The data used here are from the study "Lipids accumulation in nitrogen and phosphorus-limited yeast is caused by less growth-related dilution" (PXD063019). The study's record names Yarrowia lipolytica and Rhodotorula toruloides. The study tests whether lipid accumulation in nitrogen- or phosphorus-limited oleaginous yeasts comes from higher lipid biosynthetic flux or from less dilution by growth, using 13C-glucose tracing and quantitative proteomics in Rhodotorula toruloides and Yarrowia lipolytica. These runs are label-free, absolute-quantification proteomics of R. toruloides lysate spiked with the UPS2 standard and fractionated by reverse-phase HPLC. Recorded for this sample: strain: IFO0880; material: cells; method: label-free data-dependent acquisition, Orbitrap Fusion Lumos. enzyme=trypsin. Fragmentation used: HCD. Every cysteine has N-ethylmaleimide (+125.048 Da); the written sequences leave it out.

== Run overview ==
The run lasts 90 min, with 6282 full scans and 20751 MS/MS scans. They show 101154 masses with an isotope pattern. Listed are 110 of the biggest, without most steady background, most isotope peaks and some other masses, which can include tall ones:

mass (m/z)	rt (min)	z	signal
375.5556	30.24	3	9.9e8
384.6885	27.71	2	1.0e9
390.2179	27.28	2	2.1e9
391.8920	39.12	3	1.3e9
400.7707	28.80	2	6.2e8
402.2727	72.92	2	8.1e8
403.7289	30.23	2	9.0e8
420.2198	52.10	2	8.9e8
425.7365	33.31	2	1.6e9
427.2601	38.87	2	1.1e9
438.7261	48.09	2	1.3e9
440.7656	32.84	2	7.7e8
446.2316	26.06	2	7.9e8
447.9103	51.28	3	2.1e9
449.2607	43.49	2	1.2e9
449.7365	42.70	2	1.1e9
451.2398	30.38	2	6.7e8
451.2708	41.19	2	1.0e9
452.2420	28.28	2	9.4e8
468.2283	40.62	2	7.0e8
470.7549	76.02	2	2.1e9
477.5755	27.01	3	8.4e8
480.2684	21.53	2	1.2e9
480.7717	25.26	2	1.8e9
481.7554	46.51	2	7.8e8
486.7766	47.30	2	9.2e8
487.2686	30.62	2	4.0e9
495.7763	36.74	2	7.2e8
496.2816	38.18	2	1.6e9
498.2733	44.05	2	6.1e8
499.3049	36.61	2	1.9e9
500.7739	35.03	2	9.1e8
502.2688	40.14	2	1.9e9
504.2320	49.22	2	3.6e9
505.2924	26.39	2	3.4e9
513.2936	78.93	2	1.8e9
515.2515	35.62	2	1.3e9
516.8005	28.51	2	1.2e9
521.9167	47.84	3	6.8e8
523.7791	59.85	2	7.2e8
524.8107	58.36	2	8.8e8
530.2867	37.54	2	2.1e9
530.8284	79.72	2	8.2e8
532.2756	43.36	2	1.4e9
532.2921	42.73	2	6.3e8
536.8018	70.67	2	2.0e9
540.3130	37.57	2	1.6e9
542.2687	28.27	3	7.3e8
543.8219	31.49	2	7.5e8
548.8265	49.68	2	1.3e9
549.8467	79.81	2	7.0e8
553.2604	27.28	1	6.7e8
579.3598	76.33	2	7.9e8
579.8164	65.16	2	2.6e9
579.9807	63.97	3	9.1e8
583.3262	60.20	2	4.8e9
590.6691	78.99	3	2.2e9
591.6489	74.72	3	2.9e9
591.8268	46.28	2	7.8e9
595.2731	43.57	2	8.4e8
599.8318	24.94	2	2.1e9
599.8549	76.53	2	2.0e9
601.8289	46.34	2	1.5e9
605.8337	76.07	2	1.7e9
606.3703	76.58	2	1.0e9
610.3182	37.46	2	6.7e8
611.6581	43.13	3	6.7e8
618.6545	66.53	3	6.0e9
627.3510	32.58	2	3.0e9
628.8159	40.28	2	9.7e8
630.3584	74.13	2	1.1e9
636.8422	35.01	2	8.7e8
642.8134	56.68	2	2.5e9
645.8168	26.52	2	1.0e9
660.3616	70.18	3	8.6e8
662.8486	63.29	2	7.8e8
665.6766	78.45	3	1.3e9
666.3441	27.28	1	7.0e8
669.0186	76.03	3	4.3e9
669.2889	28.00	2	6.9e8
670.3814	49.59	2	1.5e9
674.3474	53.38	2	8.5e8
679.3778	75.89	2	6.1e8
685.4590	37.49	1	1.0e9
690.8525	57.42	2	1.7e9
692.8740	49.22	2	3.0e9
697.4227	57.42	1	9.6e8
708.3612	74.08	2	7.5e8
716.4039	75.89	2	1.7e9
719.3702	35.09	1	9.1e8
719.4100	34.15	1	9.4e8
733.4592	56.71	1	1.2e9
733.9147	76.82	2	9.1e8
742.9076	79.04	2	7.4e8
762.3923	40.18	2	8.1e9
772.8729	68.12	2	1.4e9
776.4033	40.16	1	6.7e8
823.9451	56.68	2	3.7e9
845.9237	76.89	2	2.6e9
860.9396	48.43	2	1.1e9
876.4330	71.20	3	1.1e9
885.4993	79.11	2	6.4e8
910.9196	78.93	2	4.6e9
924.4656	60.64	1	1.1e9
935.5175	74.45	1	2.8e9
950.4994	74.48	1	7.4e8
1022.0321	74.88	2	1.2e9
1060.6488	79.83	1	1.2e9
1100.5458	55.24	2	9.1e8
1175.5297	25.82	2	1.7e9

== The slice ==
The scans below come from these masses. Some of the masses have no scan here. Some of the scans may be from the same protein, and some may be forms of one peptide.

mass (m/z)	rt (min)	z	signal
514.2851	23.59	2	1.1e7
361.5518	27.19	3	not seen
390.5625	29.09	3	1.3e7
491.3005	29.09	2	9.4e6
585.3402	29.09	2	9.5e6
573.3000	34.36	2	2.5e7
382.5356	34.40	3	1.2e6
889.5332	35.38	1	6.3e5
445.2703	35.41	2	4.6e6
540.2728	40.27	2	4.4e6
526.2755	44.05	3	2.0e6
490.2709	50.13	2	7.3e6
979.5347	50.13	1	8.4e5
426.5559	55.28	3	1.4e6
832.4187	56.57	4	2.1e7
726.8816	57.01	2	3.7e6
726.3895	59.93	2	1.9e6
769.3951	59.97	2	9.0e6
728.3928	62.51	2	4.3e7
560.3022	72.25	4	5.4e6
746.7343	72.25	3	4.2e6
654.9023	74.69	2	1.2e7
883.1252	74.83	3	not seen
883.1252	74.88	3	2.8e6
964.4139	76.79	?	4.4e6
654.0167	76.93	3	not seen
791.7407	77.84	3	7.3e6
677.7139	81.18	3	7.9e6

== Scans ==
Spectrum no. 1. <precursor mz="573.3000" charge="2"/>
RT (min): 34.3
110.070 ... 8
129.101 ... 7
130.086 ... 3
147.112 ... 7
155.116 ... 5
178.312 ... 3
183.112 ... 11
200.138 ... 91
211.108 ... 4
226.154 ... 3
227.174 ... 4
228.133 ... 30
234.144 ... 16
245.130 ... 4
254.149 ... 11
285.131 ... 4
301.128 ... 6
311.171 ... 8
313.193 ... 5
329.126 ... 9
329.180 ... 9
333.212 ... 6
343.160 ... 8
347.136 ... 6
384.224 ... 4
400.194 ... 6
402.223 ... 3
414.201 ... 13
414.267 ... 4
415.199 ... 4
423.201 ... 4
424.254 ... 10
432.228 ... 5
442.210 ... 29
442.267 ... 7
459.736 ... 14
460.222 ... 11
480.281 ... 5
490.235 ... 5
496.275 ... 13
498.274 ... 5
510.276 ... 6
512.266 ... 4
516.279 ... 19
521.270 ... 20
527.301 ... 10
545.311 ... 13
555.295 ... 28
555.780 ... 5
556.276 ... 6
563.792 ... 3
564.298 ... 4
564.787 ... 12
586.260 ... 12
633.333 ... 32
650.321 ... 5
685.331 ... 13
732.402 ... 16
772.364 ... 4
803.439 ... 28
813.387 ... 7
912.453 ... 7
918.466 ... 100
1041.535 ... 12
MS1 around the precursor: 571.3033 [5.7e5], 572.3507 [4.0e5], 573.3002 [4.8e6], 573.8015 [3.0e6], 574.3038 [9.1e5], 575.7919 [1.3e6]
Candidate sequences:
- NLDAVHYVSK: secure, 99%
Source protein: Uncharacterized protein (FGENESH: predicted gene_11.171, A0A0K3CJH1)
Assignments: 918.466 is y8, 200.138 is a2, 633.333 is y5, 228.133 is b2, 803.439 is y7, 516.279 is y9^2, 234.144 is y2, 732.402 is y6, 459.736 is y8^2, 496.275 is y4, 414.201 is b4, 564.787 is precursor-NH3^2, 343.160 is b3, 110.070 is imm H, 147.112 is y1, 813.387 is b7, 912.453 is b8, 129.101 is y1-H2O, 400.194 is VHY internal, 333.212 is y3, 301.128 is HY internal, 650.321 is b6, 211.108 is b2-NH3, 564.298 is precursor-H2O^2, 402.223 is y7^2, 130.086 is y1-NH3

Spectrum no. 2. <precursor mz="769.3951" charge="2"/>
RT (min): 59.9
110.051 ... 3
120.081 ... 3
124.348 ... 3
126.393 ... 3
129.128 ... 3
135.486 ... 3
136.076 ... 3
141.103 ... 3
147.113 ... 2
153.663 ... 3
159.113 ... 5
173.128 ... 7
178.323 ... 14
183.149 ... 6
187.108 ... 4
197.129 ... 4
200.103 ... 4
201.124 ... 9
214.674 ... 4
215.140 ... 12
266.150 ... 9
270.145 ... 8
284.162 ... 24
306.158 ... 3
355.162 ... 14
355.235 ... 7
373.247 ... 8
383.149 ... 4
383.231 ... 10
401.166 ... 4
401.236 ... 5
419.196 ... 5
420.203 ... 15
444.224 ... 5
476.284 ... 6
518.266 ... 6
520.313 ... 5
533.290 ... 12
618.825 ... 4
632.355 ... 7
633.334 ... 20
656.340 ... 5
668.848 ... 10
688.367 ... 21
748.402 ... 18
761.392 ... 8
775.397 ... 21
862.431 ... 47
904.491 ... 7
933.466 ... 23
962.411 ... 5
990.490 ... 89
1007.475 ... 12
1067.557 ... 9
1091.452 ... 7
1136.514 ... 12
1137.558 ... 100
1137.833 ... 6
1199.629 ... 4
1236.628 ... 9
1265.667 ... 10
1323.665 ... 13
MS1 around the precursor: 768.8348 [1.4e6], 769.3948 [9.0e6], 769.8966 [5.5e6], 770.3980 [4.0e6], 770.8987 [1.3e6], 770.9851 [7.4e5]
Candidate sequences:
- LTSVFGASSPDLTSR: secure, 99%
Source protein: BY PROTMAP: gi|472586742|gb|EMS24261.1| DUF803 domain membrane protein [Rhodosporidium toruloides NP11] gi|647398156|emb|CDR41783.1| RHTO0S06e06216g1_1 [Rhodosporidium toruloides] (FGENESH: predicted gene_3.431, A0A0K3C8Q5)
Assignments: 1137.558 is y11, 990.490 is y10, 862.431 is y8, 284.162 is b3-H2O, 933.466 is y9, 775.397 is y7, 688.367 is y6, 1323.665 is y13, 215.140 is b2, 383.231 is b4-H2O, 1236.628 is y12, 476.284 is y4, 159.113 is SV-CO internal, 187.108 is SV internal, 197.129 is b2-H2O, 120.081 is imm F

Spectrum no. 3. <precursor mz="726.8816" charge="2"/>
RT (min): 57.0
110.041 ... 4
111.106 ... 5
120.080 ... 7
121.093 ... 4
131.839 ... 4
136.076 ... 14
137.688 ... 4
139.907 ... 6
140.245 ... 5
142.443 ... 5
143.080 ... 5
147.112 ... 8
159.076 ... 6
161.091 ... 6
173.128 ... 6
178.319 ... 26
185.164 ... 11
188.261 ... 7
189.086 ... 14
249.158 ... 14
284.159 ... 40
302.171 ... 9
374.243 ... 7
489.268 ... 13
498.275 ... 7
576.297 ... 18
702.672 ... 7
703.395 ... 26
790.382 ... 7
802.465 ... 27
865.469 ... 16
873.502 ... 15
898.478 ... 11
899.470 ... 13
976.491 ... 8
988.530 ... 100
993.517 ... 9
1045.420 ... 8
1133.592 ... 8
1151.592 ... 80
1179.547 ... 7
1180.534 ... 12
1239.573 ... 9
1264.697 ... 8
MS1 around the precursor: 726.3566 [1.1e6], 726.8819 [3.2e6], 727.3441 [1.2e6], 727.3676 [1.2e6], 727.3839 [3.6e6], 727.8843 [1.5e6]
Candidate sequences:
- TSIYN[+0.9840]AVTLDQVK: secure, 99%
Source protein: phosphoserine transaminase (FGENESH: predicted gene_7.280, A0A0K3CE89)
Assignments: 988.530 is y9, 1151.592 is y10, 284.159 is b3-H2O, 802.465 is y7, 703.395 is y6, 576.297 is y10^2, 873.502 is y8, 189.086 is b2, 136.076 is imm Y, 489.268 is y4, 302.171 is b3, 147.112 is y1, 1264.697 is y11, 1133.592 is y10-H2O, 374.243 is y3, 161.091 is a2

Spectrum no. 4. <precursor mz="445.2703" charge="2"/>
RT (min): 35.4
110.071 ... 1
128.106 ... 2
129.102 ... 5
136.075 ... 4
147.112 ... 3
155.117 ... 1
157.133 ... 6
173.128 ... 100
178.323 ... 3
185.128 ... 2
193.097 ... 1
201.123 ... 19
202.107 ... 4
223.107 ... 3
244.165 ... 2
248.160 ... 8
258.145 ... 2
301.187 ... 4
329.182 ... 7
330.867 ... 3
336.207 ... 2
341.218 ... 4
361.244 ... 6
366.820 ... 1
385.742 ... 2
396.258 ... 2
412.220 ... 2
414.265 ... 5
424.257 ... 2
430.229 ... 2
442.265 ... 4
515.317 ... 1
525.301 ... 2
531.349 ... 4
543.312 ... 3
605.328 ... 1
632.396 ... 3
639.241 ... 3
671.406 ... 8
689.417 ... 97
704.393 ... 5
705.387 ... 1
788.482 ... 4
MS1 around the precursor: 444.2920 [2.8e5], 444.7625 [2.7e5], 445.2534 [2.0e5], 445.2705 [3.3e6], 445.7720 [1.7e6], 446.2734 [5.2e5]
Candidate sequences:
- TVGTGIITK: secure, 99%
Source protein: Elongation factor Tu (FGENESH: predicted gene_8.421, A0A0K3CJK3)
Assignments: 173.128 is a2, 689.417 is y7, 201.123 is b2, 248.160 is y2, 671.406 is y7-H2O, 329.182 is GTGI internal, 361.244 is y3, 129.102 is y1-H2O, 531.349 is y5, 788.482 is y8, 147.112 is y1, 632.396 is y6, 385.742 is y8-H2O^2, 258.145 is b3, 336.207 is y7-H2O^2

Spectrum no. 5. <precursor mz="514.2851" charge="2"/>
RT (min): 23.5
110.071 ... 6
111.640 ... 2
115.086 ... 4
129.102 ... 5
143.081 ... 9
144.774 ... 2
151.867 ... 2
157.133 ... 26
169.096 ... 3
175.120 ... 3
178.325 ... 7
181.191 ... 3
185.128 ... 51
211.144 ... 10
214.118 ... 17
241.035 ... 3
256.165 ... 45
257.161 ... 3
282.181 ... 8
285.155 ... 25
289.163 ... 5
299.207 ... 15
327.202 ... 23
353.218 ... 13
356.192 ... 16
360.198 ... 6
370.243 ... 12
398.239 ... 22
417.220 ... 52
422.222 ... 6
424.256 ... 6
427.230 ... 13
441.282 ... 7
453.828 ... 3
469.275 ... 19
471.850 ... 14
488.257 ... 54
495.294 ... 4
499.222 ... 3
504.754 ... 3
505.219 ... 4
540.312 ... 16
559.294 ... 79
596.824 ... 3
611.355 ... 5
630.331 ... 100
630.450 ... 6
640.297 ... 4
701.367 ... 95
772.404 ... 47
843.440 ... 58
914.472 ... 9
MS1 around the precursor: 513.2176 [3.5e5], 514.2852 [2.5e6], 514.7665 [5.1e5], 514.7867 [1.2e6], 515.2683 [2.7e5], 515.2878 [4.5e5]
Candidate sequences:
- LAAAAAAAGAGGR: secure, 99%
Source protein: BY PROTMAP: gi|472583074|gb|EMS20728.1| chromosome segregation protein, BIR1 [Rhodosporidium toruloides NP11] (FGENESH: predicted gene_6.527, A0A0K3CDD0)
Assignments: 630.331 is y8, 701.367 is y9, 559.294 is y7, 843.440 is y11, 488.257 is y6, 417.220 is y5, 185.128 is b2, 772.404 is y10, 256.165 is b3, 157.133 is a2, 285.155 is AAAA internal, 327.202 is b4, 398.239 is b5, 469.275 is b6, 214.118 is AAA internal, 540.312 is b7, 299.207 is a4, 370.243 is a5, 143.081 is AA internal, 914.472 is y12, 441.282 is a6, 422.222 is y11^2, 360.198 is y4, 611.355 is b8, 289.163 is y3, 115.086 is AA-CO internal, 175.120 is y1

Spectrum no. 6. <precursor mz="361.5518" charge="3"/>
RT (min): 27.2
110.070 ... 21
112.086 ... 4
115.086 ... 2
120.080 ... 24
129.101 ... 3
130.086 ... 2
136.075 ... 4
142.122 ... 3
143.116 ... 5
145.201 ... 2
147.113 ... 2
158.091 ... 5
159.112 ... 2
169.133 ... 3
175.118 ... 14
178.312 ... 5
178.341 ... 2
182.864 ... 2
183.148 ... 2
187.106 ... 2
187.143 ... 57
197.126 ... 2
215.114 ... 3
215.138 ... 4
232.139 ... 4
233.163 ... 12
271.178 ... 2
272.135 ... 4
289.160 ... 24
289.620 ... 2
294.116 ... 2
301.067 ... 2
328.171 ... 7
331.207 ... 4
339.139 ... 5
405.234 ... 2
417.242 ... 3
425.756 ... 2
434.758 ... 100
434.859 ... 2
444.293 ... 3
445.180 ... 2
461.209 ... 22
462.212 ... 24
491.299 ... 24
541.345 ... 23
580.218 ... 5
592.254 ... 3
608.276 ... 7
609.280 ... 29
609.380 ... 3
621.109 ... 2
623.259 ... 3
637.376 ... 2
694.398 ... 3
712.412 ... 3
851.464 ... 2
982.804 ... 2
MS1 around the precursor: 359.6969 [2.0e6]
Candidate sequences:
- TLGNRPLVGR: secure, 99%
Source protein: Xanthine phosphoribosyltransferase 1 (AAT19DRAFT_12445, A0A2T0AG99)
Assignments: 434.758 is y8^2, 187.143 is a2, 491.299 is y9^2, 541.345 is y5, 175.118 is y1, 328.171 is GNR internal, 158.091 is y1-NH3, 331.207 is y3, 215.138 is b2, 232.139 is y2, 112.086 is imm R-NH3, 215.114 is y2-NH3, 444.293 is y4, 271.178 is y5^2, 197.126 is b2-H2O

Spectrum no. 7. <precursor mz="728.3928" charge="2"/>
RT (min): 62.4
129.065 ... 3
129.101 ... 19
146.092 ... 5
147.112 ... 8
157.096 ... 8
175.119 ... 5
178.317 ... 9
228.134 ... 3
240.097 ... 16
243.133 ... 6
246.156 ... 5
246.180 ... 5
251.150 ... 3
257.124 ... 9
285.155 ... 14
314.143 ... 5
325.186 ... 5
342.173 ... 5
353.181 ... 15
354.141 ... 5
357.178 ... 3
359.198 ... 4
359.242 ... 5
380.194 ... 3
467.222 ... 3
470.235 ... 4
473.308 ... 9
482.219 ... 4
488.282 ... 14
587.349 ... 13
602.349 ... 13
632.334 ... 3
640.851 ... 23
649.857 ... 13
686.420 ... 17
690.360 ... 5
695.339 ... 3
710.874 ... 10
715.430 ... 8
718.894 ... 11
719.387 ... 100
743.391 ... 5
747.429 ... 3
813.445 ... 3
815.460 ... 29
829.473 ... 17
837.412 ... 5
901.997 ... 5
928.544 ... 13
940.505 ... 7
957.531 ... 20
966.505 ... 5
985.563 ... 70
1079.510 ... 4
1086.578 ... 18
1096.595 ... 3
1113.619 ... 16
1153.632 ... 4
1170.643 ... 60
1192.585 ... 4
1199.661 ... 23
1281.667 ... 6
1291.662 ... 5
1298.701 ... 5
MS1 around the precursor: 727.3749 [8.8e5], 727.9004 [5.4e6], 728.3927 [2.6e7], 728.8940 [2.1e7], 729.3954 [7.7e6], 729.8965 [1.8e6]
Candidate sequences:
- QQLEQNIENLVK: secure, 99%
Source protein: RHTO0S01e03444g1_1 (RHTO0S_01e03444g, A0A061ADI5)
Assignments: 719.387 is precursor-H2O^2, 1199.661 is y10, 957.531 is y8, 129.101 is y1-H2O, 1086.578 is y9, 829.473 is y7, 240.097 is b2-NH3, 353.181 is b3-NH3, 602.349 is y5, 473.308 is y4, 257.124 is b2, 147.112 is y1, 715.430 is y6, 940.505 is y8-NH3, 1291.662 is b11-H2O, 837.412 is b7-NH3, 246.180 is y2, 482.219 is b4-NH3, 1079.510 is b9-H2O, 1192.585 is b10-H2O, 357.178 is NIE internal

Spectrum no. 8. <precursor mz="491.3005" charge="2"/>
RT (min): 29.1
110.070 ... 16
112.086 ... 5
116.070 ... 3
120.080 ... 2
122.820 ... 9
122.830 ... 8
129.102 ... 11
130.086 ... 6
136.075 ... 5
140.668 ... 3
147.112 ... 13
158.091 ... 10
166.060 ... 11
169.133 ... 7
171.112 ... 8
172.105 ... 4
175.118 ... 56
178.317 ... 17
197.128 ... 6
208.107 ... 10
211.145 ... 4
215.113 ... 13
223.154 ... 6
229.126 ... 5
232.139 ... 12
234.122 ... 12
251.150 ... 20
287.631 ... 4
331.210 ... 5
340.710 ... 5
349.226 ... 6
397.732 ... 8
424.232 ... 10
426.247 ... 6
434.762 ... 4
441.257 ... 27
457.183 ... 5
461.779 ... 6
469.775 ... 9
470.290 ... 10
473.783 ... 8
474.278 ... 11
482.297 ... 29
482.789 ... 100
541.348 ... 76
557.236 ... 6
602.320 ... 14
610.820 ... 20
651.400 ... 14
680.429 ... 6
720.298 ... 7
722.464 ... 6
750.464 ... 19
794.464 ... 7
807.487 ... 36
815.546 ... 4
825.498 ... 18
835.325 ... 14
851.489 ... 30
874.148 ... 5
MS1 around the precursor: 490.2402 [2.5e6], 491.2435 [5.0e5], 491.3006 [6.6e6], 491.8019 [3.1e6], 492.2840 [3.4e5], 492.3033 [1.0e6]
Compared with scan 6, this peptide measures about 101.05 Da lighter. The peaks in common include that scan's y1, y2, y3, y5 and y8^2.
Candidate sequences:
- LGNRPLVGR: secure, 99%
Source protein: Xanthine phosphoribosyltransferase 1 (AAT19DRAFT_12445, A0A2T0AG99)
Assignments: 482.789 is precursor-NH3^2, 541.348 is y5, 175.118 is y1, 807.487 is b8, 851.489 is y8-NH3, 482.297 is precursor-H2O^2, 441.257 is b4, 750.464 is b7, 651.400 is b6, 215.113 is y2-NH3, 232.139 is y2, 158.091 is y1-NH3, 424.232 is b4-NH3, 171.112 is b2, 397.732 is y7-NH3^2, 794.464 is y7-NH3, 722.464 is a7, 349.226 is y6^2, 680.429 is y6-NH3, 426.247 is y8-NH3^2, 112.086 is imm R-NH3, 340.710 is y6-NH3^2, 331.210 is y3, 434.762 is y8^2, 211.145 is PL internal

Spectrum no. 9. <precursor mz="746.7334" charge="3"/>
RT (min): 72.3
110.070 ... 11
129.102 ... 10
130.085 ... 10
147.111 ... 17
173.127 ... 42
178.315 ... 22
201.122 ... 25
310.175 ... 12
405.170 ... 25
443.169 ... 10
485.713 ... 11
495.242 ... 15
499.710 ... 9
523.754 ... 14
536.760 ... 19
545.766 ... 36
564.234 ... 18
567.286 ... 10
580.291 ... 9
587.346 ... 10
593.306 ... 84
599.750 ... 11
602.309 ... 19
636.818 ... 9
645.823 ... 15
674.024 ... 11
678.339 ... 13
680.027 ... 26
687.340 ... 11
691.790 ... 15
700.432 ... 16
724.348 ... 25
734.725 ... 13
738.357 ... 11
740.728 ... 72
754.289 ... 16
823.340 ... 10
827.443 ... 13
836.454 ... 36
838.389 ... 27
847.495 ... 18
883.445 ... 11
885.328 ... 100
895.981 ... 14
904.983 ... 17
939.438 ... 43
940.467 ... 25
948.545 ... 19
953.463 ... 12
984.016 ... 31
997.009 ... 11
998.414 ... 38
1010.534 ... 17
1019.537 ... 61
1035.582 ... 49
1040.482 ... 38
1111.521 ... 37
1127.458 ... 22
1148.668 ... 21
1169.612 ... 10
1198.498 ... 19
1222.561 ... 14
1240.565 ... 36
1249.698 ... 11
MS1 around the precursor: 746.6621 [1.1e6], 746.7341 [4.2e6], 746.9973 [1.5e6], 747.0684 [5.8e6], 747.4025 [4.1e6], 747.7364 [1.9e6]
Candidate sequences:
- SLASAHPTSHTLSTFLNNLVK: secure, 99%
Source protein: BY PROTMAP: gi|472586483|gb|EMS24002.1| MAGE family protein [Rhodosporidium toruloides NP11] gi|647397887|emb|CDR41275.1| RHTO0S06e00232g1_1 [Rhodosporidium toruloides] (FGENESH: predicted gene_2.6, A0A0K3CCT3)
Assignments: 593.306 is b12-H2O^2, 740.728 is precursor-H2O^3, 1019.537 is y19^2, 1035.582 is y9, 173.127 is a2, 545.766 is b11^2, 836.454 is y15^2, 984.016 is y18^2, 680.027 is y19^3, 201.122 is b2, 940.467 is b18^2, 1148.668 is y10, 536.760 is b11-H2O^2, 948.545 is y8, 602.309 is b12^2, 847.495 is y7, 147.111 is y1, 1010.534 is y19-H2O^2, 904.983 is y16^2, 700.432 is y6, 645.823 is b13^2, 495.242 is b10^2, 895.981 is y16-H2O^2, 827.443 is y15-H2O^2, 1249.698 is y11, 110.070 is imm H, 883.445 is b17^2, 687.340 is b14-H2O^2, 997.009 is b19^2, 567.286 is b6, 587.346 is y5, 129.102 is y1-H2O, 130.085 is y1-NH3, 636.818 is b13-H2O^2

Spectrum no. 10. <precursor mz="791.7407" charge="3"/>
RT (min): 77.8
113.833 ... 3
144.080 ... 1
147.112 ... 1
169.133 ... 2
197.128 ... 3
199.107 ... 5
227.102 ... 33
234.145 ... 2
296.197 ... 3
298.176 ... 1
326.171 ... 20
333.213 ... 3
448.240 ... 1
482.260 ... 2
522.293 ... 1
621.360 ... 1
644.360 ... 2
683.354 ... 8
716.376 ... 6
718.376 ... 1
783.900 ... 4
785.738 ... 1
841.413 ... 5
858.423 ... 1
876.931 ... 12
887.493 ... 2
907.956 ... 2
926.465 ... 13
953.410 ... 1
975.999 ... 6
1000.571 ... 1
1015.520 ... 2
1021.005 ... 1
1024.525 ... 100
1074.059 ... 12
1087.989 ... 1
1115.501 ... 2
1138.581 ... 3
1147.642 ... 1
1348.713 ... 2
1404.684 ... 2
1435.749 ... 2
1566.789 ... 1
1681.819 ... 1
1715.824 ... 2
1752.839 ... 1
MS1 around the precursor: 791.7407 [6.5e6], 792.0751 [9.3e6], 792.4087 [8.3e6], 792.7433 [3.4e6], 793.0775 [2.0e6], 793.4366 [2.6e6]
Candidate sequences:
- PEVPVVADMSSNFLSRPVDVSK: secure, 99%
Source protein: phosphoserine transaminase (FGENESH: predicted gene_7.280, A0A0K3CE89)
Assignments: 1024.525 is y19^2, 227.102 is b2, 326.171 is b3, 926.465 is y17^2, 876.931 is y16^2, 1074.059 is y20^2, 683.354 is y19^3, 716.376 is y20^3, 975.999 is y18^2, 199.107 is a2, 841.413 is y15^2, 783.900 is y14^2, 333.213 is y3, 197.128 is VP internal, 1138.581 is y21^2, 296.197 is VPV internal, 169.133 is VP-CO internal, 1015.520 is y19-H2O^2, 1435.749 is y13, 234.145 is y2, 644.360 is y6, 482.260 is PVVAD internal, 887.493 is y8, 1348.713 is y12, 1566.789 is y14, 1021.005 is b19^2, 1000.571 is y9, 1681.819 is y15, 621.360 is b6, 298.176 is a3, 718.376 is y13^2, 785.738 is precursor-H2O^3, 448.240 is y4, 1147.642 is y10, 522.293 is b5, 147.112 is y1

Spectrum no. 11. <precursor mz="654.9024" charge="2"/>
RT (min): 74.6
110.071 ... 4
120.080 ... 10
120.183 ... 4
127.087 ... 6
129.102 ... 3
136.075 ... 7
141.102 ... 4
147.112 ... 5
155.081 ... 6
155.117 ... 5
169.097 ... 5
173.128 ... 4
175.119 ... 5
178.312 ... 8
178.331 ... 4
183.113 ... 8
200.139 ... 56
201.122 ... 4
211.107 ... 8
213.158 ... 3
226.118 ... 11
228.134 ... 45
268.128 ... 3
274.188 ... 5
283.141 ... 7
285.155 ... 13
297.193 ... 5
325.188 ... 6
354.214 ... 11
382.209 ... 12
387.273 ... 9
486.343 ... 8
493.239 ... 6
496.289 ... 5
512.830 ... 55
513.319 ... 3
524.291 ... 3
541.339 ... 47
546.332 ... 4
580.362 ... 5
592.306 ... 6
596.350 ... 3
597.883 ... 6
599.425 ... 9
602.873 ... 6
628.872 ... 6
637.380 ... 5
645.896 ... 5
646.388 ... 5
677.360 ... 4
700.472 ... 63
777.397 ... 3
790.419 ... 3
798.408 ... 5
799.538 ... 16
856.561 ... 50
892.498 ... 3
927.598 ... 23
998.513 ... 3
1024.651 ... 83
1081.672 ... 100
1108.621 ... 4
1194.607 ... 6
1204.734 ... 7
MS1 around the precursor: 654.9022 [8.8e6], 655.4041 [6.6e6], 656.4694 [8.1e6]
Candidate sequences:
- NLGPAGVTLVIVR: secure, 99%
Source protein: phosphoserine transaminase (FGENESH: predicted gene_7.280, A0A0K3CE89)
Assignments: 1081.672 is y11, 1024.651 is y10, 700.472 is y6, 200.139 is a2, 512.830 is y10^2, 856.561 is y8, 541.339 is y11^2, 228.134 is b2, 927.598 is y9, 799.538 is y7, 285.155 is b3, 382.209 is b4, 354.214 is a4, 226.118 is GPA internal, 599.425 is y5, 387.273 is y3, 486.343 is y4, 211.107 is b2-NH3, 183.113 is VT-H2O internal, 283.141 is GPAG internal, 325.188 is PAGV internal, 155.081 is GP internal, 127.087 is GP-CO internal, 592.306 is b7-NH3, 493.239 is b6-NH3, 597.883 is y12^2, 175.119 is y1, 646.388 is precursor-NH3^2, 274.188 is y2, 645.896 is precursor-H2O^2, 169.097 is PA internal, 201.122 is VT internal, 141.102 is PA-CO internal, 173.128 is VT-CO internal, 268.128 is b3-NH3, 213.158 is LV internal

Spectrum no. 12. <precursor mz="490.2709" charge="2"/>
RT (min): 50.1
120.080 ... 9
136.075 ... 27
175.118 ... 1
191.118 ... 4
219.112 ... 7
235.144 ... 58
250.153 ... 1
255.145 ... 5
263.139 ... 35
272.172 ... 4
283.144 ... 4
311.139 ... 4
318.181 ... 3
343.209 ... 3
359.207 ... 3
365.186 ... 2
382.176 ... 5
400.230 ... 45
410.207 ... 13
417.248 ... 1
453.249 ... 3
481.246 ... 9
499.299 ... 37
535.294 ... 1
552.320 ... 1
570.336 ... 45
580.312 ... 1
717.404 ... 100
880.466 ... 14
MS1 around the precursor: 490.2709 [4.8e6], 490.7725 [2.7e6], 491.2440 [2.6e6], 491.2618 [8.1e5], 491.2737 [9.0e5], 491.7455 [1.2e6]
Candidate sequences:
- VYFAVGAPR: secure, 99%
Source protein: Uncharacterized protein (FGENESH: predicted gene_11.171, A0A0K3CJH1)
Assignments: 717.404 is y7, 235.144 is a2, 570.336 is y6, 400.230 is y4, 499.299 is y5, 263.139 is b2, 136.075 is imm Y, 880.466 is y8, 410.207 is b3, 481.246 is b4, 120.080 is imm F, 219.112 is FA internal, 255.145 is y2-NH3, 382.176 is YFA internal, 191.118 is FA-CO internal, 283.144 is YF-CO internal, 272.172 is y2, 311.139 is YF internal, 343.209 is y3, 359.207 is y7^2, 318.181 is FAV internal, 453.249 is a4, 175.118 is y1, 250.153 is y5^2, 552.320 is a5, 580.312 is b5

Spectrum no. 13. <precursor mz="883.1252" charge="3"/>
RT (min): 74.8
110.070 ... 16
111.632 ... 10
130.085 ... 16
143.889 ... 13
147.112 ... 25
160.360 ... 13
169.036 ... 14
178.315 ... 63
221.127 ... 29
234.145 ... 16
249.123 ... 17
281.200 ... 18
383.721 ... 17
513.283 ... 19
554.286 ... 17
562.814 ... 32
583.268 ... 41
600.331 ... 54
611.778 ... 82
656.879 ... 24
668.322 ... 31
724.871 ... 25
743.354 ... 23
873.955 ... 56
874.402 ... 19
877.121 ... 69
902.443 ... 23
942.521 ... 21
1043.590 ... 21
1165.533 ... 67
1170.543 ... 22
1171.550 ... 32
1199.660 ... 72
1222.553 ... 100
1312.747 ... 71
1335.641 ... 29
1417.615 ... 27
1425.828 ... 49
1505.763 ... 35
Candidate sequences:
- RGWVVSVASTVGLIGPGHMSAYTSSK: probable, 90%
Source protein: Uncharacterized protein (B0I71DRAFT_128036, A0A1D8N5I5, Yarrowia lipolytica)
Assignments: 1222.553 is y12, 611.778 is y12^2, 1199.660 is b12, 1312.747 is b13, 877.121 is precursor-H2O^3, 1165.533 is y11, 600.331 is b12^2, 1425.828 is b14, 583.268 is y11^2, 1505.763 is y15, 562.814 is b11-H2O^2, 668.322 is y13^2, 1335.641 is y13, 724.871 is y14^2, 147.112 is y1, 656.879 is b13^2, 743.354 is y7, 942.521 is b9, 874.402 is y8, 513.283 is b10-H2O^2, 383.721 is b7-H2O^2, 110.070 is imm H, 130.085 is y1-NH3, 234.145 is y2

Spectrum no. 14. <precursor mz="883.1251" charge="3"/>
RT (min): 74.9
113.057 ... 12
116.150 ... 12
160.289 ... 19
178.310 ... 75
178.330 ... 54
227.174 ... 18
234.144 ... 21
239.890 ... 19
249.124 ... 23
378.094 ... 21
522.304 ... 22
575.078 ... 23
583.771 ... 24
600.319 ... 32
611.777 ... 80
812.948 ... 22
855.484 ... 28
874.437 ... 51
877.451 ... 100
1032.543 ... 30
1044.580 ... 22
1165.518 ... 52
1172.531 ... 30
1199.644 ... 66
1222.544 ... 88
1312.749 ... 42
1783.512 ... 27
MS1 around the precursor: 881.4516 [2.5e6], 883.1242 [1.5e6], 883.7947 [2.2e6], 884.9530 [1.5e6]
The same precursor as scan 13 and at about the same time. Recurring here: scan 13's b12, b12^2, b13, y2, y11, y12 and y12^2.
Candidate sequences:
- RGWVVSVASTVGLIGPGHMSAYTSSK: uncertain, 60%
Source protein: Uncharacterized protein (B0I71DRAFT_128036, A0A1D8N5I5, Yarrowia lipolytica), if the peptide is right
Assignments: 877.451 is precursor-NH3^3, 1222.544 is y12, 611.777 is y12^2, 1199.644 is b12, 1165.518 is y11, 1312.749 is b13, 600.319 is b12^2, 855.484 is b8, 234.144 is y2, 227.174 is LI internal

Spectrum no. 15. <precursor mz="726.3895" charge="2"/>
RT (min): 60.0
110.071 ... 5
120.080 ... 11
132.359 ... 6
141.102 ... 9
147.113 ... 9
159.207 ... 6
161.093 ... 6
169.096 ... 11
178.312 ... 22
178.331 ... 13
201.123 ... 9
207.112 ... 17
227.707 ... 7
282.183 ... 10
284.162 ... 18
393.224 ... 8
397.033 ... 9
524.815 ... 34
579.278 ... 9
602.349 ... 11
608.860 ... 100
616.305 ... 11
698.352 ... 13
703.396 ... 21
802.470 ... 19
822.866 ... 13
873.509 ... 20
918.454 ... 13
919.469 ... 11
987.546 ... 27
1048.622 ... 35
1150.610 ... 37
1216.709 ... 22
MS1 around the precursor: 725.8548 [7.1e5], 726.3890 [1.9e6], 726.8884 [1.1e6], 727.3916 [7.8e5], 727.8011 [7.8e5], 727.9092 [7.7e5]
Compared with scan 3, this peptide measures about 0.98 Da lighter. The peaks in common include scan 3's y1, y6, y7 and y8. Shifted by that mass: scan 3's y9 to 987.546, y10 to 1150.610.
Candidate sequences:
- TSIYNAVTLDQVK: secure, 99%
Source protein: phosphoserine transaminase (FGENESH: predicted gene_7.280, A0A0K3CE89)
Assignments: 1150.610 is y10, 987.546 is y9, 703.396 is y6, 873.509 is y8, 802.470 is y7, 284.162 is b3-H2O, 602.349 is y5, 579.278 is b5, 147.113 is y1, 393.224 is y7-NH3^2, 161.093 is a2

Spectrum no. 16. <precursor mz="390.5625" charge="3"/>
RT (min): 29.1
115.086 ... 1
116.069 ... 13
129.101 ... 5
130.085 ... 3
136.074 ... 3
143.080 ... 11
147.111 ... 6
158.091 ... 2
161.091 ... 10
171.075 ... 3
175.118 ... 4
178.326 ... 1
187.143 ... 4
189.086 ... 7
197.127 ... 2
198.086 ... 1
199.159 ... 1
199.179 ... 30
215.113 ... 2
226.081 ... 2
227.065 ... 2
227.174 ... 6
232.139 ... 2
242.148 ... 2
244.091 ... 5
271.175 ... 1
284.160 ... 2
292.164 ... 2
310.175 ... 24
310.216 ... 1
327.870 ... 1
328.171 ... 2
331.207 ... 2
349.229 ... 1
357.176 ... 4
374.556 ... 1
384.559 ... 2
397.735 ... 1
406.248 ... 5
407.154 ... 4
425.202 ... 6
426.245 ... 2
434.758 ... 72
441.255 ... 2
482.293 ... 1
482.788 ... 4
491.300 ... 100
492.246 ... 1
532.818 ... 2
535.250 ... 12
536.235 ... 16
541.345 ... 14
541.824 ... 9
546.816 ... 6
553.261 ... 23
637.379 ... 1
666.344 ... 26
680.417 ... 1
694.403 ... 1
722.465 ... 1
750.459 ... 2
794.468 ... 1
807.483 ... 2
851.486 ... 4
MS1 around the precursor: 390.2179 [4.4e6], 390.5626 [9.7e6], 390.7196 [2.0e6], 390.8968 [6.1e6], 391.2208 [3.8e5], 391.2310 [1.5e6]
Relative to scan 6, the neutral mass is about 87.03 Da heavier. Recurring here: scan 6's y1, y2, y3, y5, y5^2, y8^2 and y9^2.
Candidate sequences:
- STLGNRPLVGR: secure, 99%
Source protein: Xanthine phosphoribosyltransferase 1 (AAT19DRAFT_12445, A0A2T0AG99)
Assignments: 491.300 is y9^2, 434.758 is y8^2, 541.345 is y5, 161.091 is a2, 541.824 is y10^2, 189.086 is b2, 406.248 is y7^2, 851.486 is y8-NH3, 175.118 is y1, 482.788 is y9-NH3^2, 171.075 is b2-H2O, 328.171 is GNR internal, 384.559 is precursor-H2O^3, 426.245 is y8-NH3^2, 331.207 is y3, 215.113 is y2-NH3, 441.255 is LGNR internal, 532.818 is y10-H2O^2, 158.091 is y1-NH3, 232.139 is y2, 284.160 is b3-H2O, 680.417 is y6-NH3, 271.175 is y5^2, 794.468 is y7-NH3, 397.735 is y7-NH3^2, 327.870 is y9^3, 349.229 is y6^2

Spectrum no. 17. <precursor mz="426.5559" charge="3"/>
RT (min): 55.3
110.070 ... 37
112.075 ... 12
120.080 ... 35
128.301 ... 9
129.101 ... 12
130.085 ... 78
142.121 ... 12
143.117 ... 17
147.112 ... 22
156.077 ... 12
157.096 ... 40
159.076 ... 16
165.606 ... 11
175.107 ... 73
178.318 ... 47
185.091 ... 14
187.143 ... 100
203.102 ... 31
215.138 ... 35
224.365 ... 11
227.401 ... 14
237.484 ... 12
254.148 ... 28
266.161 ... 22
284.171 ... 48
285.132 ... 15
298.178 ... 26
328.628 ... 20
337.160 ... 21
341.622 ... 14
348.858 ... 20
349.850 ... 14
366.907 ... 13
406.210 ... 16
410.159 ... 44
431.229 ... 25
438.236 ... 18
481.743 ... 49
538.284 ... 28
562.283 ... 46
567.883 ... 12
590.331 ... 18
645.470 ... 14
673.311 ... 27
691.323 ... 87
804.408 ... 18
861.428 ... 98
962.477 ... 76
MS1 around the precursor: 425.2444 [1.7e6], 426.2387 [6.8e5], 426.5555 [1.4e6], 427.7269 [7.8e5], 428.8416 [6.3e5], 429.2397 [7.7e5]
Candidate sequences:
- TTLTGIEMFHK: secure, 99%
Source protein: Elongation factor Tu (FGENESH: predicted gene_8.421, A0A0K3CJK3)
Assignments: 187.143 is TL-CO internal, 861.428 is y7, 691.323 is y5, 130.085 is y1-NH3, 962.477 is y8, 175.107 is a2, 481.743 is y8^2, 284.171 is y2, 562.283 is y4, 110.070 is imm H, 120.080 is imm F, 215.138 is TL internal, 203.102 is b2, 538.284 is y9^2, 673.311 is y5-H2O, 298.178 is b3-H2O, 147.112 is y1, 266.161 is y2-H2O, 337.160 is y5-H2O^2, 804.408 is y6, 159.076 is TG internal, 285.132 is FH internal, 185.091 is b2-H2O, 129.101 is y1-H2O

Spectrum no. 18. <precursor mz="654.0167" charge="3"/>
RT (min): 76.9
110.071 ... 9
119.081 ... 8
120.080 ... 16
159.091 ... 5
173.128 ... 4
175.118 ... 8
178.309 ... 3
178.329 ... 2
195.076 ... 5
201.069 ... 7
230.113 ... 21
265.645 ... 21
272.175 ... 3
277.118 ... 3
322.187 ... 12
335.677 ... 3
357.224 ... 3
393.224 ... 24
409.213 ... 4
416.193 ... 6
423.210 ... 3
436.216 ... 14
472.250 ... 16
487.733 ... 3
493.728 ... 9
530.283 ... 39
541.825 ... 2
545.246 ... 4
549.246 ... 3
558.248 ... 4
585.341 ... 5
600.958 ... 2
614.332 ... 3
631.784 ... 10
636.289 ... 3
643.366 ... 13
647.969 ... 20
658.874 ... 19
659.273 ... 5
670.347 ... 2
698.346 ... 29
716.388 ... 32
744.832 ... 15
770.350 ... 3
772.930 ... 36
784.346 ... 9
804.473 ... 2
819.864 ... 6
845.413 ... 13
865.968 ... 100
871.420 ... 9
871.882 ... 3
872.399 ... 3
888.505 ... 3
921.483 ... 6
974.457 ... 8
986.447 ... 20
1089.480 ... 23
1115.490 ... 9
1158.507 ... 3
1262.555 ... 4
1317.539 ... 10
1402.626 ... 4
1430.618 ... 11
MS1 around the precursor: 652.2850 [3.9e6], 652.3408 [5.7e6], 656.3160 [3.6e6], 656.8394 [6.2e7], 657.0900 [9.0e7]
Candidate sequences:
- TQWLDFSTLGNRPLVGR: probable, 90%
Source protein: Xanthine phosphoribosyltransferase 1 (AAT19DRAFT_12445, A0A2T0AG99)
Assignments: 865.968 is y15^2, 772.930 is y14^2, 716.388 is y13^2, 230.113 is b2, 658.874 is y12^2, 120.080 is imm F, 175.118 is y1, 921.483 is y16-NH3^2, 416.193 is b3, 585.341 is y11^2, 159.091 is imm W, 541.825 is y10^2

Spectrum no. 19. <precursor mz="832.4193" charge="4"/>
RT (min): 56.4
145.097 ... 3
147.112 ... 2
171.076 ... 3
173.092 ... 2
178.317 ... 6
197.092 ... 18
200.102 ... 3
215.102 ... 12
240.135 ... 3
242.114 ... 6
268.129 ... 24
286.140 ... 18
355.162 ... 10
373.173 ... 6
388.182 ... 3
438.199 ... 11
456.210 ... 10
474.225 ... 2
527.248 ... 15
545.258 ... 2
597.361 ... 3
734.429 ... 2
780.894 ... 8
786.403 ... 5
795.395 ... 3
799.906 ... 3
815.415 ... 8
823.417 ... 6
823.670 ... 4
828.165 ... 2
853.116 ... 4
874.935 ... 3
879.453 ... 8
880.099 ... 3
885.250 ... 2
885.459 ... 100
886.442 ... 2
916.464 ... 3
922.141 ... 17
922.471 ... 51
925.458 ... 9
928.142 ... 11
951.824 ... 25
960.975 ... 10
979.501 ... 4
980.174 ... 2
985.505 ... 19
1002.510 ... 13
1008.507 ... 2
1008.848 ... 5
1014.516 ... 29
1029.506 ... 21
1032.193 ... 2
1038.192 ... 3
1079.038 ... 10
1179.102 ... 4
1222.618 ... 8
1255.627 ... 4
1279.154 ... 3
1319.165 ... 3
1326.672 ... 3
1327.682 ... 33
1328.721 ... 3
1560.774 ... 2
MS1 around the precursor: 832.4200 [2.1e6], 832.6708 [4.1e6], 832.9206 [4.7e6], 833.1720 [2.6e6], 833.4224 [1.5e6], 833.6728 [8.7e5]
Candidate sequences:
- [+42.0106]-ATASTAQPLSSLVHATSTPHASSSTARPSTYAK: secure, 99%
Source protein: Uncharacterized protein (FGENESH: predicted gene_11.171, A0A0K3CJH1)
Assignments: 885.459 is y26^3, 1327.682 is y26^2, 1014.516 is y30^3, 951.824 is y28^3, 268.129 is b3-H2O, 1029.506 is y20^2, 985.505 is y29^3, 197.092 is b2-H2O, 286.140 is b3, 527.248 is b6-H2O, 215.102 is b2, 928.142 is y27^3, 456.210 is b5-H2O, 1079.038 is y21^2, 960.975 is y19^2, 355.162 is b4-H2O, 925.458 is y18^2, 780.894 is y15^2, 815.415 is y24^3, 1222.618 is y24^2, 373.173 is b4, 786.403 is y23^3, 1179.102 is y23^2, 853.116 is y25^3, 1255.627 is y12, 874.935 is y17^2, 1038.192 is y31^3, 1326.672 is y13, 1319.165 is y26-NH3^2, 200.102 is AQ internal, 1279.154 is y25^2, 388.182 is STAQ internal, 597.361 is PLSSLV internal, 916.464 is y18-H2O^2, 145.097 is TA-CO internal, 173.092 is TA internal, 474.225 is b5, 147.112 is y1, 1560.774 is y15, 545.258 is b6, 828.165 is precursor-NH3^4

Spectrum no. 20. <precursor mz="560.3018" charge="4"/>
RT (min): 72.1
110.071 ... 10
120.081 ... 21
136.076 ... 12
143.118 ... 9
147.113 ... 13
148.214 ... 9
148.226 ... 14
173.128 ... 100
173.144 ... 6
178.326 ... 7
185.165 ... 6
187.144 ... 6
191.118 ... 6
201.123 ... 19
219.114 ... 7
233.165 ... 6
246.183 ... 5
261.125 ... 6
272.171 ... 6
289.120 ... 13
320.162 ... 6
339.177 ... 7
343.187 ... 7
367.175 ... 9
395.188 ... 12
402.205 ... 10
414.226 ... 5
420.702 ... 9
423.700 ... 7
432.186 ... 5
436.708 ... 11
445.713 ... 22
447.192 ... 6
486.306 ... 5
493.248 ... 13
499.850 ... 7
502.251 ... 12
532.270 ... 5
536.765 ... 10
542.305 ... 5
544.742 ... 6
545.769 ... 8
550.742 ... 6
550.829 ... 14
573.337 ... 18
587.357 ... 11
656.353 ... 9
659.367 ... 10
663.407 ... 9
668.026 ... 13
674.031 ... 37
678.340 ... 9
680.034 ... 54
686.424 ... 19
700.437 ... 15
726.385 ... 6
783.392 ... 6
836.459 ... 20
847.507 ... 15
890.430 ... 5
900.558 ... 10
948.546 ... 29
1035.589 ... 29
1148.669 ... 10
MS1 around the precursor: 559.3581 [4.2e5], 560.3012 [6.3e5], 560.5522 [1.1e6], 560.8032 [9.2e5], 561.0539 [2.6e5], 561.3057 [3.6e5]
Same neutral mass as scan 9, in a different charge state and at about the same time. Shared peaks include that scan's y5, y6, y7, y8, y9, y10, y15^2 and y19^3.
Candidate sequences:
- SLASAHPTSHTLSTFLNNLVK: secure, 99%
Source protein: BY PROTMAP: gi|472586483|gb|EMS24002.1| MAGE family protein [Rhodosporidium toruloides NP11] gi|647397887|emb|CDR41275.1| RHTO0S06e00232g1_1 [Rhodosporidium toruloides] (FGENESH: predicted gene_2.6, A0A0K3CCT3)
Assignments: 173.128 is a2, 680.034 is y19^3, 948.546 is y8, 1035.589 is y9, 120.081 is imm F, 836.459 is y15^2, 201.123 is b2, 700.437 is y6, 847.507 is y7, 147.113 is y1, 587.357 is y5, 110.071 is imm H, 536.765 is b11-H2O^2, 1148.669 is y10, 367.175 is ASAH internal, 656.353 is y18^3, 545.769 is b11^2, 246.183 is y2

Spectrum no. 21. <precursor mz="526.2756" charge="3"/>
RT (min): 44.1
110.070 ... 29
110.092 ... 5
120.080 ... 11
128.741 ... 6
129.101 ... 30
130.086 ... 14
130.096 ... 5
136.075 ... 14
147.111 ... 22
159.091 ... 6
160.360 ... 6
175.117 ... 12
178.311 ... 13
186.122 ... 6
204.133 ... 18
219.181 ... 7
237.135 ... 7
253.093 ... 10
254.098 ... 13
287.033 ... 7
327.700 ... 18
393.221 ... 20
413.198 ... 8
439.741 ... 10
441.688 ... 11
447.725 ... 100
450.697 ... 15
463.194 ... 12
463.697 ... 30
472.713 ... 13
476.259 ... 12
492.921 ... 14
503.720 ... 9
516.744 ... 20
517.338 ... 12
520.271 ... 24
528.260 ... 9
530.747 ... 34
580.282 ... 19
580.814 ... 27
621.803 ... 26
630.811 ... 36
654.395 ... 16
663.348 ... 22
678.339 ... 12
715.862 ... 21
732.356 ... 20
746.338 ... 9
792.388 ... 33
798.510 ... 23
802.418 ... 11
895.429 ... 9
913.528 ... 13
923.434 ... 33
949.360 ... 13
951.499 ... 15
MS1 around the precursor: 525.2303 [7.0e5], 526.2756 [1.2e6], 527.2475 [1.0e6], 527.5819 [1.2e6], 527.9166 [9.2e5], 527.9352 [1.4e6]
Candidate sequences:
- RITYEEMHVTIGK: secure, 99%
Source protein: Xanthine phosphoribosyltransferase 1 (AAT19DRAFT_12445, A0A2T0AG99)
Assignments: 630.811 is b10^2, 530.747 is b8^2, 923.434 is b7, 792.388 is b6, 129.101 is y1-H2O, 110.070 is imm H, 621.803 is b10-H2O^2, 520.271 is precursor-H2O^3, 663.348 is b5, 147.111 is y1, 715.862 is b12^2, 393.221 is y7^2, 580.282 is b9^2, 327.700 is y6^2, 204.133 is y2, 654.395 is y6, 130.086 is y1-NH3, 136.075 is imm Y, 678.339 is b11-H2O^2, 517.338 is y5, 895.429 is a7, 237.135 is HV internal, 186.122 is b3^2

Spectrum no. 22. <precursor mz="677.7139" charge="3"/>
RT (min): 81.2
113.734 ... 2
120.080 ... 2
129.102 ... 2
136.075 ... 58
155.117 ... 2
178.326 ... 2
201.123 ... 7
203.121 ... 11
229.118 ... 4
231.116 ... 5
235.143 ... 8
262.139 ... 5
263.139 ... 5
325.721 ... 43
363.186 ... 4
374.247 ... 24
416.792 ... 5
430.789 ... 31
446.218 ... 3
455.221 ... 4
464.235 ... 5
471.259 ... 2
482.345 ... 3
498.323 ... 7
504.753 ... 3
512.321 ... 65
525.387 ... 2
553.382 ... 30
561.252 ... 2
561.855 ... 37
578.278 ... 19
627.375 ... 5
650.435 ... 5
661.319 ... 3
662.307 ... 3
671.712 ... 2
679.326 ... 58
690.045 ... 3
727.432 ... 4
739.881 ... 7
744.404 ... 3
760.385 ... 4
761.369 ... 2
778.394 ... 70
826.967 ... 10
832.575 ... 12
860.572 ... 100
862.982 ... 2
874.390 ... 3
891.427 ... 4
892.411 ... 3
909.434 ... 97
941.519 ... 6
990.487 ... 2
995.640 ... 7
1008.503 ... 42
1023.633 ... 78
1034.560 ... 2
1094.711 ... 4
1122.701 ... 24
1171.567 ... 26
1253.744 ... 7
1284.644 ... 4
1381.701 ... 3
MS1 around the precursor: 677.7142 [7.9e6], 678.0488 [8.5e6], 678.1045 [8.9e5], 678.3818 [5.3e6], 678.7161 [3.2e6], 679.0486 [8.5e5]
Candidate sequences:
- IRLVAPPLYVMVTNTTDK: secure, 99%
Source protein: Eukaryotic translation initiation factor 2 subunit alpha (Rt10032_c07g3332, A0A511KHB3)
Assignments: 860.572 is b8, 909.434 is y8, 1023.633 is b9, 778.394 is y7, 512.321 is b9^2, 136.075 is imm Y, 679.326 is y6, 325.721 is b6^2, 1008.503 is y9, 561.855 is b10^2, 430.789 is b8^2, 553.382 is b5, 1171.567 is y10, 374.247 is b7^2, 1122.701 is b10, 578.278 is y5, 832.575 is a8, 203.121 is VM-CO internal, 235.143 is YV-CO internal, 995.640 is a9, 739.881 is y13^2, 1253.744 is b11, 201.123 is VT internal, 464.235 is y4, 231.116 is VM internal, 627.375 is b11^2, 650.435 is b6, 263.139 is YV internal, 262.139 is y2, 1094.711 is a10, 1284.644 is y11, 760.385 is y7-H2O, 363.186 is y3, 891.427 is y8-H2O, 455.221 is y8^2, 727.432 is b13^2, 661.319 is y6-H2O, 504.753 is y9^2, 892.411 is y8-NH3, 482.345 is b4, 1381.701 is y12, 671.712 is precursor-H2O^3, 561.252 is y5-NH3, 990.487 is y9-H2O, 129.102 is y1-H2O, 761.369 is y7-NH3, 471.259 is PPLY internal, 525.387 is a5

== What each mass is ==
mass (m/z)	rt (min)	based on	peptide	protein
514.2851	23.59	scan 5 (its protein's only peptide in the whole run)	LAAAAAAAGAGGR	BY PROTMAP: gi|472583074|gb|EMS20728.1| chromosome segregation protein, BIR1 [Rhodosporidium toruloides NP11] (A0A0K3CDD0) (rests on one peptide)
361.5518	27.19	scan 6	TLGNRPLVGR	Xanthine phosphoribosyltransferase 1 (A0A2T0AG99)
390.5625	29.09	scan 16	STLGNRPLVGR	Xanthine phosphoribosyltransferase 1 (A0A2T0AG99)
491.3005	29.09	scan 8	LGNRPLVGR	Xanthine phosphoribosyltransferase 1 (A0A2T0AG99)
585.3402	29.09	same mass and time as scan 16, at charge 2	STLGNRPLVGR	Xanthine phosphoribosyltransferase 1 (A0A2T0AG99)
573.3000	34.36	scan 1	NLDAVHYVSK	Uncharacterized protein (A0A0K3CJH1)
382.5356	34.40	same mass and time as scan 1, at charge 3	NLDAVHYVSK	Uncharacterized protein (A0A0K3CJH1)
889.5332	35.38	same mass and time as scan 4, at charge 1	TVGTGIITK	Elongation factor Tu (A0A0K3CJK3)
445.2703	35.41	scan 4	TVGTGIITK	Elongation factor Tu (A0A0K3CJK3)
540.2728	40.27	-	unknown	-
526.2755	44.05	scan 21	RITYEEMHVTIGK	Xanthine phosphoribosyltransferase 1 (A0A2T0AG99)
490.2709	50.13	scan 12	VYFAVGAPR	Uncharacterized protein (A0A0K3CJH1)
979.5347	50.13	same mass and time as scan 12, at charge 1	VYFAVGAPR	Uncharacterized protein (A0A0K3CJH1)
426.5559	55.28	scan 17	TTLTGIEMFHK	Elongation factor Tu (A0A0K3CJK3)
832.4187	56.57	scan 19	[+42.0106]-ATASTAQPLSSLVHATSTPHASSSTARPSTYAK	Uncharacterized protein (A0A0K3CJH1)
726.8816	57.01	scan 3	TSIYN[+0.9840]AVTLDQVK	phosphoserine transaminase (A0A0K3CE89)
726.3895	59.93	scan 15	TSIYNAVTLDQVK	phosphoserine transaminase (A0A0K3CE89)
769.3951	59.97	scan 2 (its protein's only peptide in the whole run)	LTSVFGASSPDLTSR	BY PROTMAP: gi|472586742|gb|EMS24261.1| DUF803 domain membrane protein [Rhodosporidium toruloides NP11] gi|647398156|emb|CDR41783.1| RHTO0S06e06216g1_1 [Rhodosporidium toruloides] (A0A0K3C8Q5) (rests on one peptide)
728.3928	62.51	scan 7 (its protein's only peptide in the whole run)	QQLEQNIENLVK	RHTO0S01e03444g1_1 (A0A061ADI5) (rests on one peptide)
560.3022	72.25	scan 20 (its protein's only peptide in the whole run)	SLASAHPTSHTLSTFLNNLVK	BY PROTMAP: gi|472586483|gb|EMS24002.1| MAGE family protein [Rhodosporidium toruloides NP11] gi|647397887|emb|CDR41275.1| RHTO0S06e00232g1_1 [Rhodosporidium toruloides] (A0A0K3CCT3) (rests on one peptide)
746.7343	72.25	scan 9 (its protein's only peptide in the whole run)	SLASAHPTSHTLSTFLNNLVK	BY PROTMAP: gi|472586483|gb|EMS24002.1| MAGE family protein [Rhodosporidium toruloides NP11] gi|647397887|emb|CDR41275.1| RHTO0S06e00232g1_1 [Rhodosporidium toruloides] (A0A0K3CCT3) (rests on one peptide)
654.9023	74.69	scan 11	NLGPAGVTLVIVR	phosphoserine transaminase (A0A0K3CE89)
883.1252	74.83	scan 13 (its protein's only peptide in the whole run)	RGWVVSVASTVGLIGPGHMSAYTSSK	Uncharacterized protein (A0A1D8N5I5) (rests on one peptide)
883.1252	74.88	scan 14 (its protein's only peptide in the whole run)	RGWVVSVASTVGLIGPGHMSAYTSSK (uncertain)	Uncharacterized protein (A0A1D8N5I5), if the peptide is right (rests on one peptide)
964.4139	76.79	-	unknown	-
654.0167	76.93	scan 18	TQWLDFSTLGNRPLVGR	Xanthine phosphoribosyltransferase 1 (A0A2T0AG99)
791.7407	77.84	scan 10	PEVPVVADMSSNFLSRPVDVSK	phosphoserine transaminase (A0A0K3CE89)
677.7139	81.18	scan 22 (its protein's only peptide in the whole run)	IRLVAPPLYVMVTNTTDK	Eukaryotic translation initiation factor 2 subunit alpha (A0A511KHB3) (rests on one peptide)

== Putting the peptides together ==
- Scans 1, 12 and 19: 3 peptides of Uncharacterized protein (FGENESH: predicted gene_11.171, A0A0K3CJH1). These scans cover residues 2-34, 144-153 and 315-323 of its 515 residues.
- Scans 3, 10, 11 and 15: 3 peptides of phosphoserine transaminase (FGENESH: predicted gene_7.280, A0A0K3CE89). These scans cover residues 206-227, 238-250 and 394-406 of its 420 residues.
- Scans 4 and 17: 2 peptides of Elongation factor Tu (FGENESH: predicted gene_8.421, A0A0K3CJK3). These scans cover residues 319-329 and 453-461 of its 464 residues.
- Scans 6, 8, 16, 18 and 21: 5 peptides of Xanthine phosphoribosyltransferase 1 (AAT19DRAFT_12445, A0A2T0AG99). These scans cover residues 16-28 and 108-124 of its 227 residues.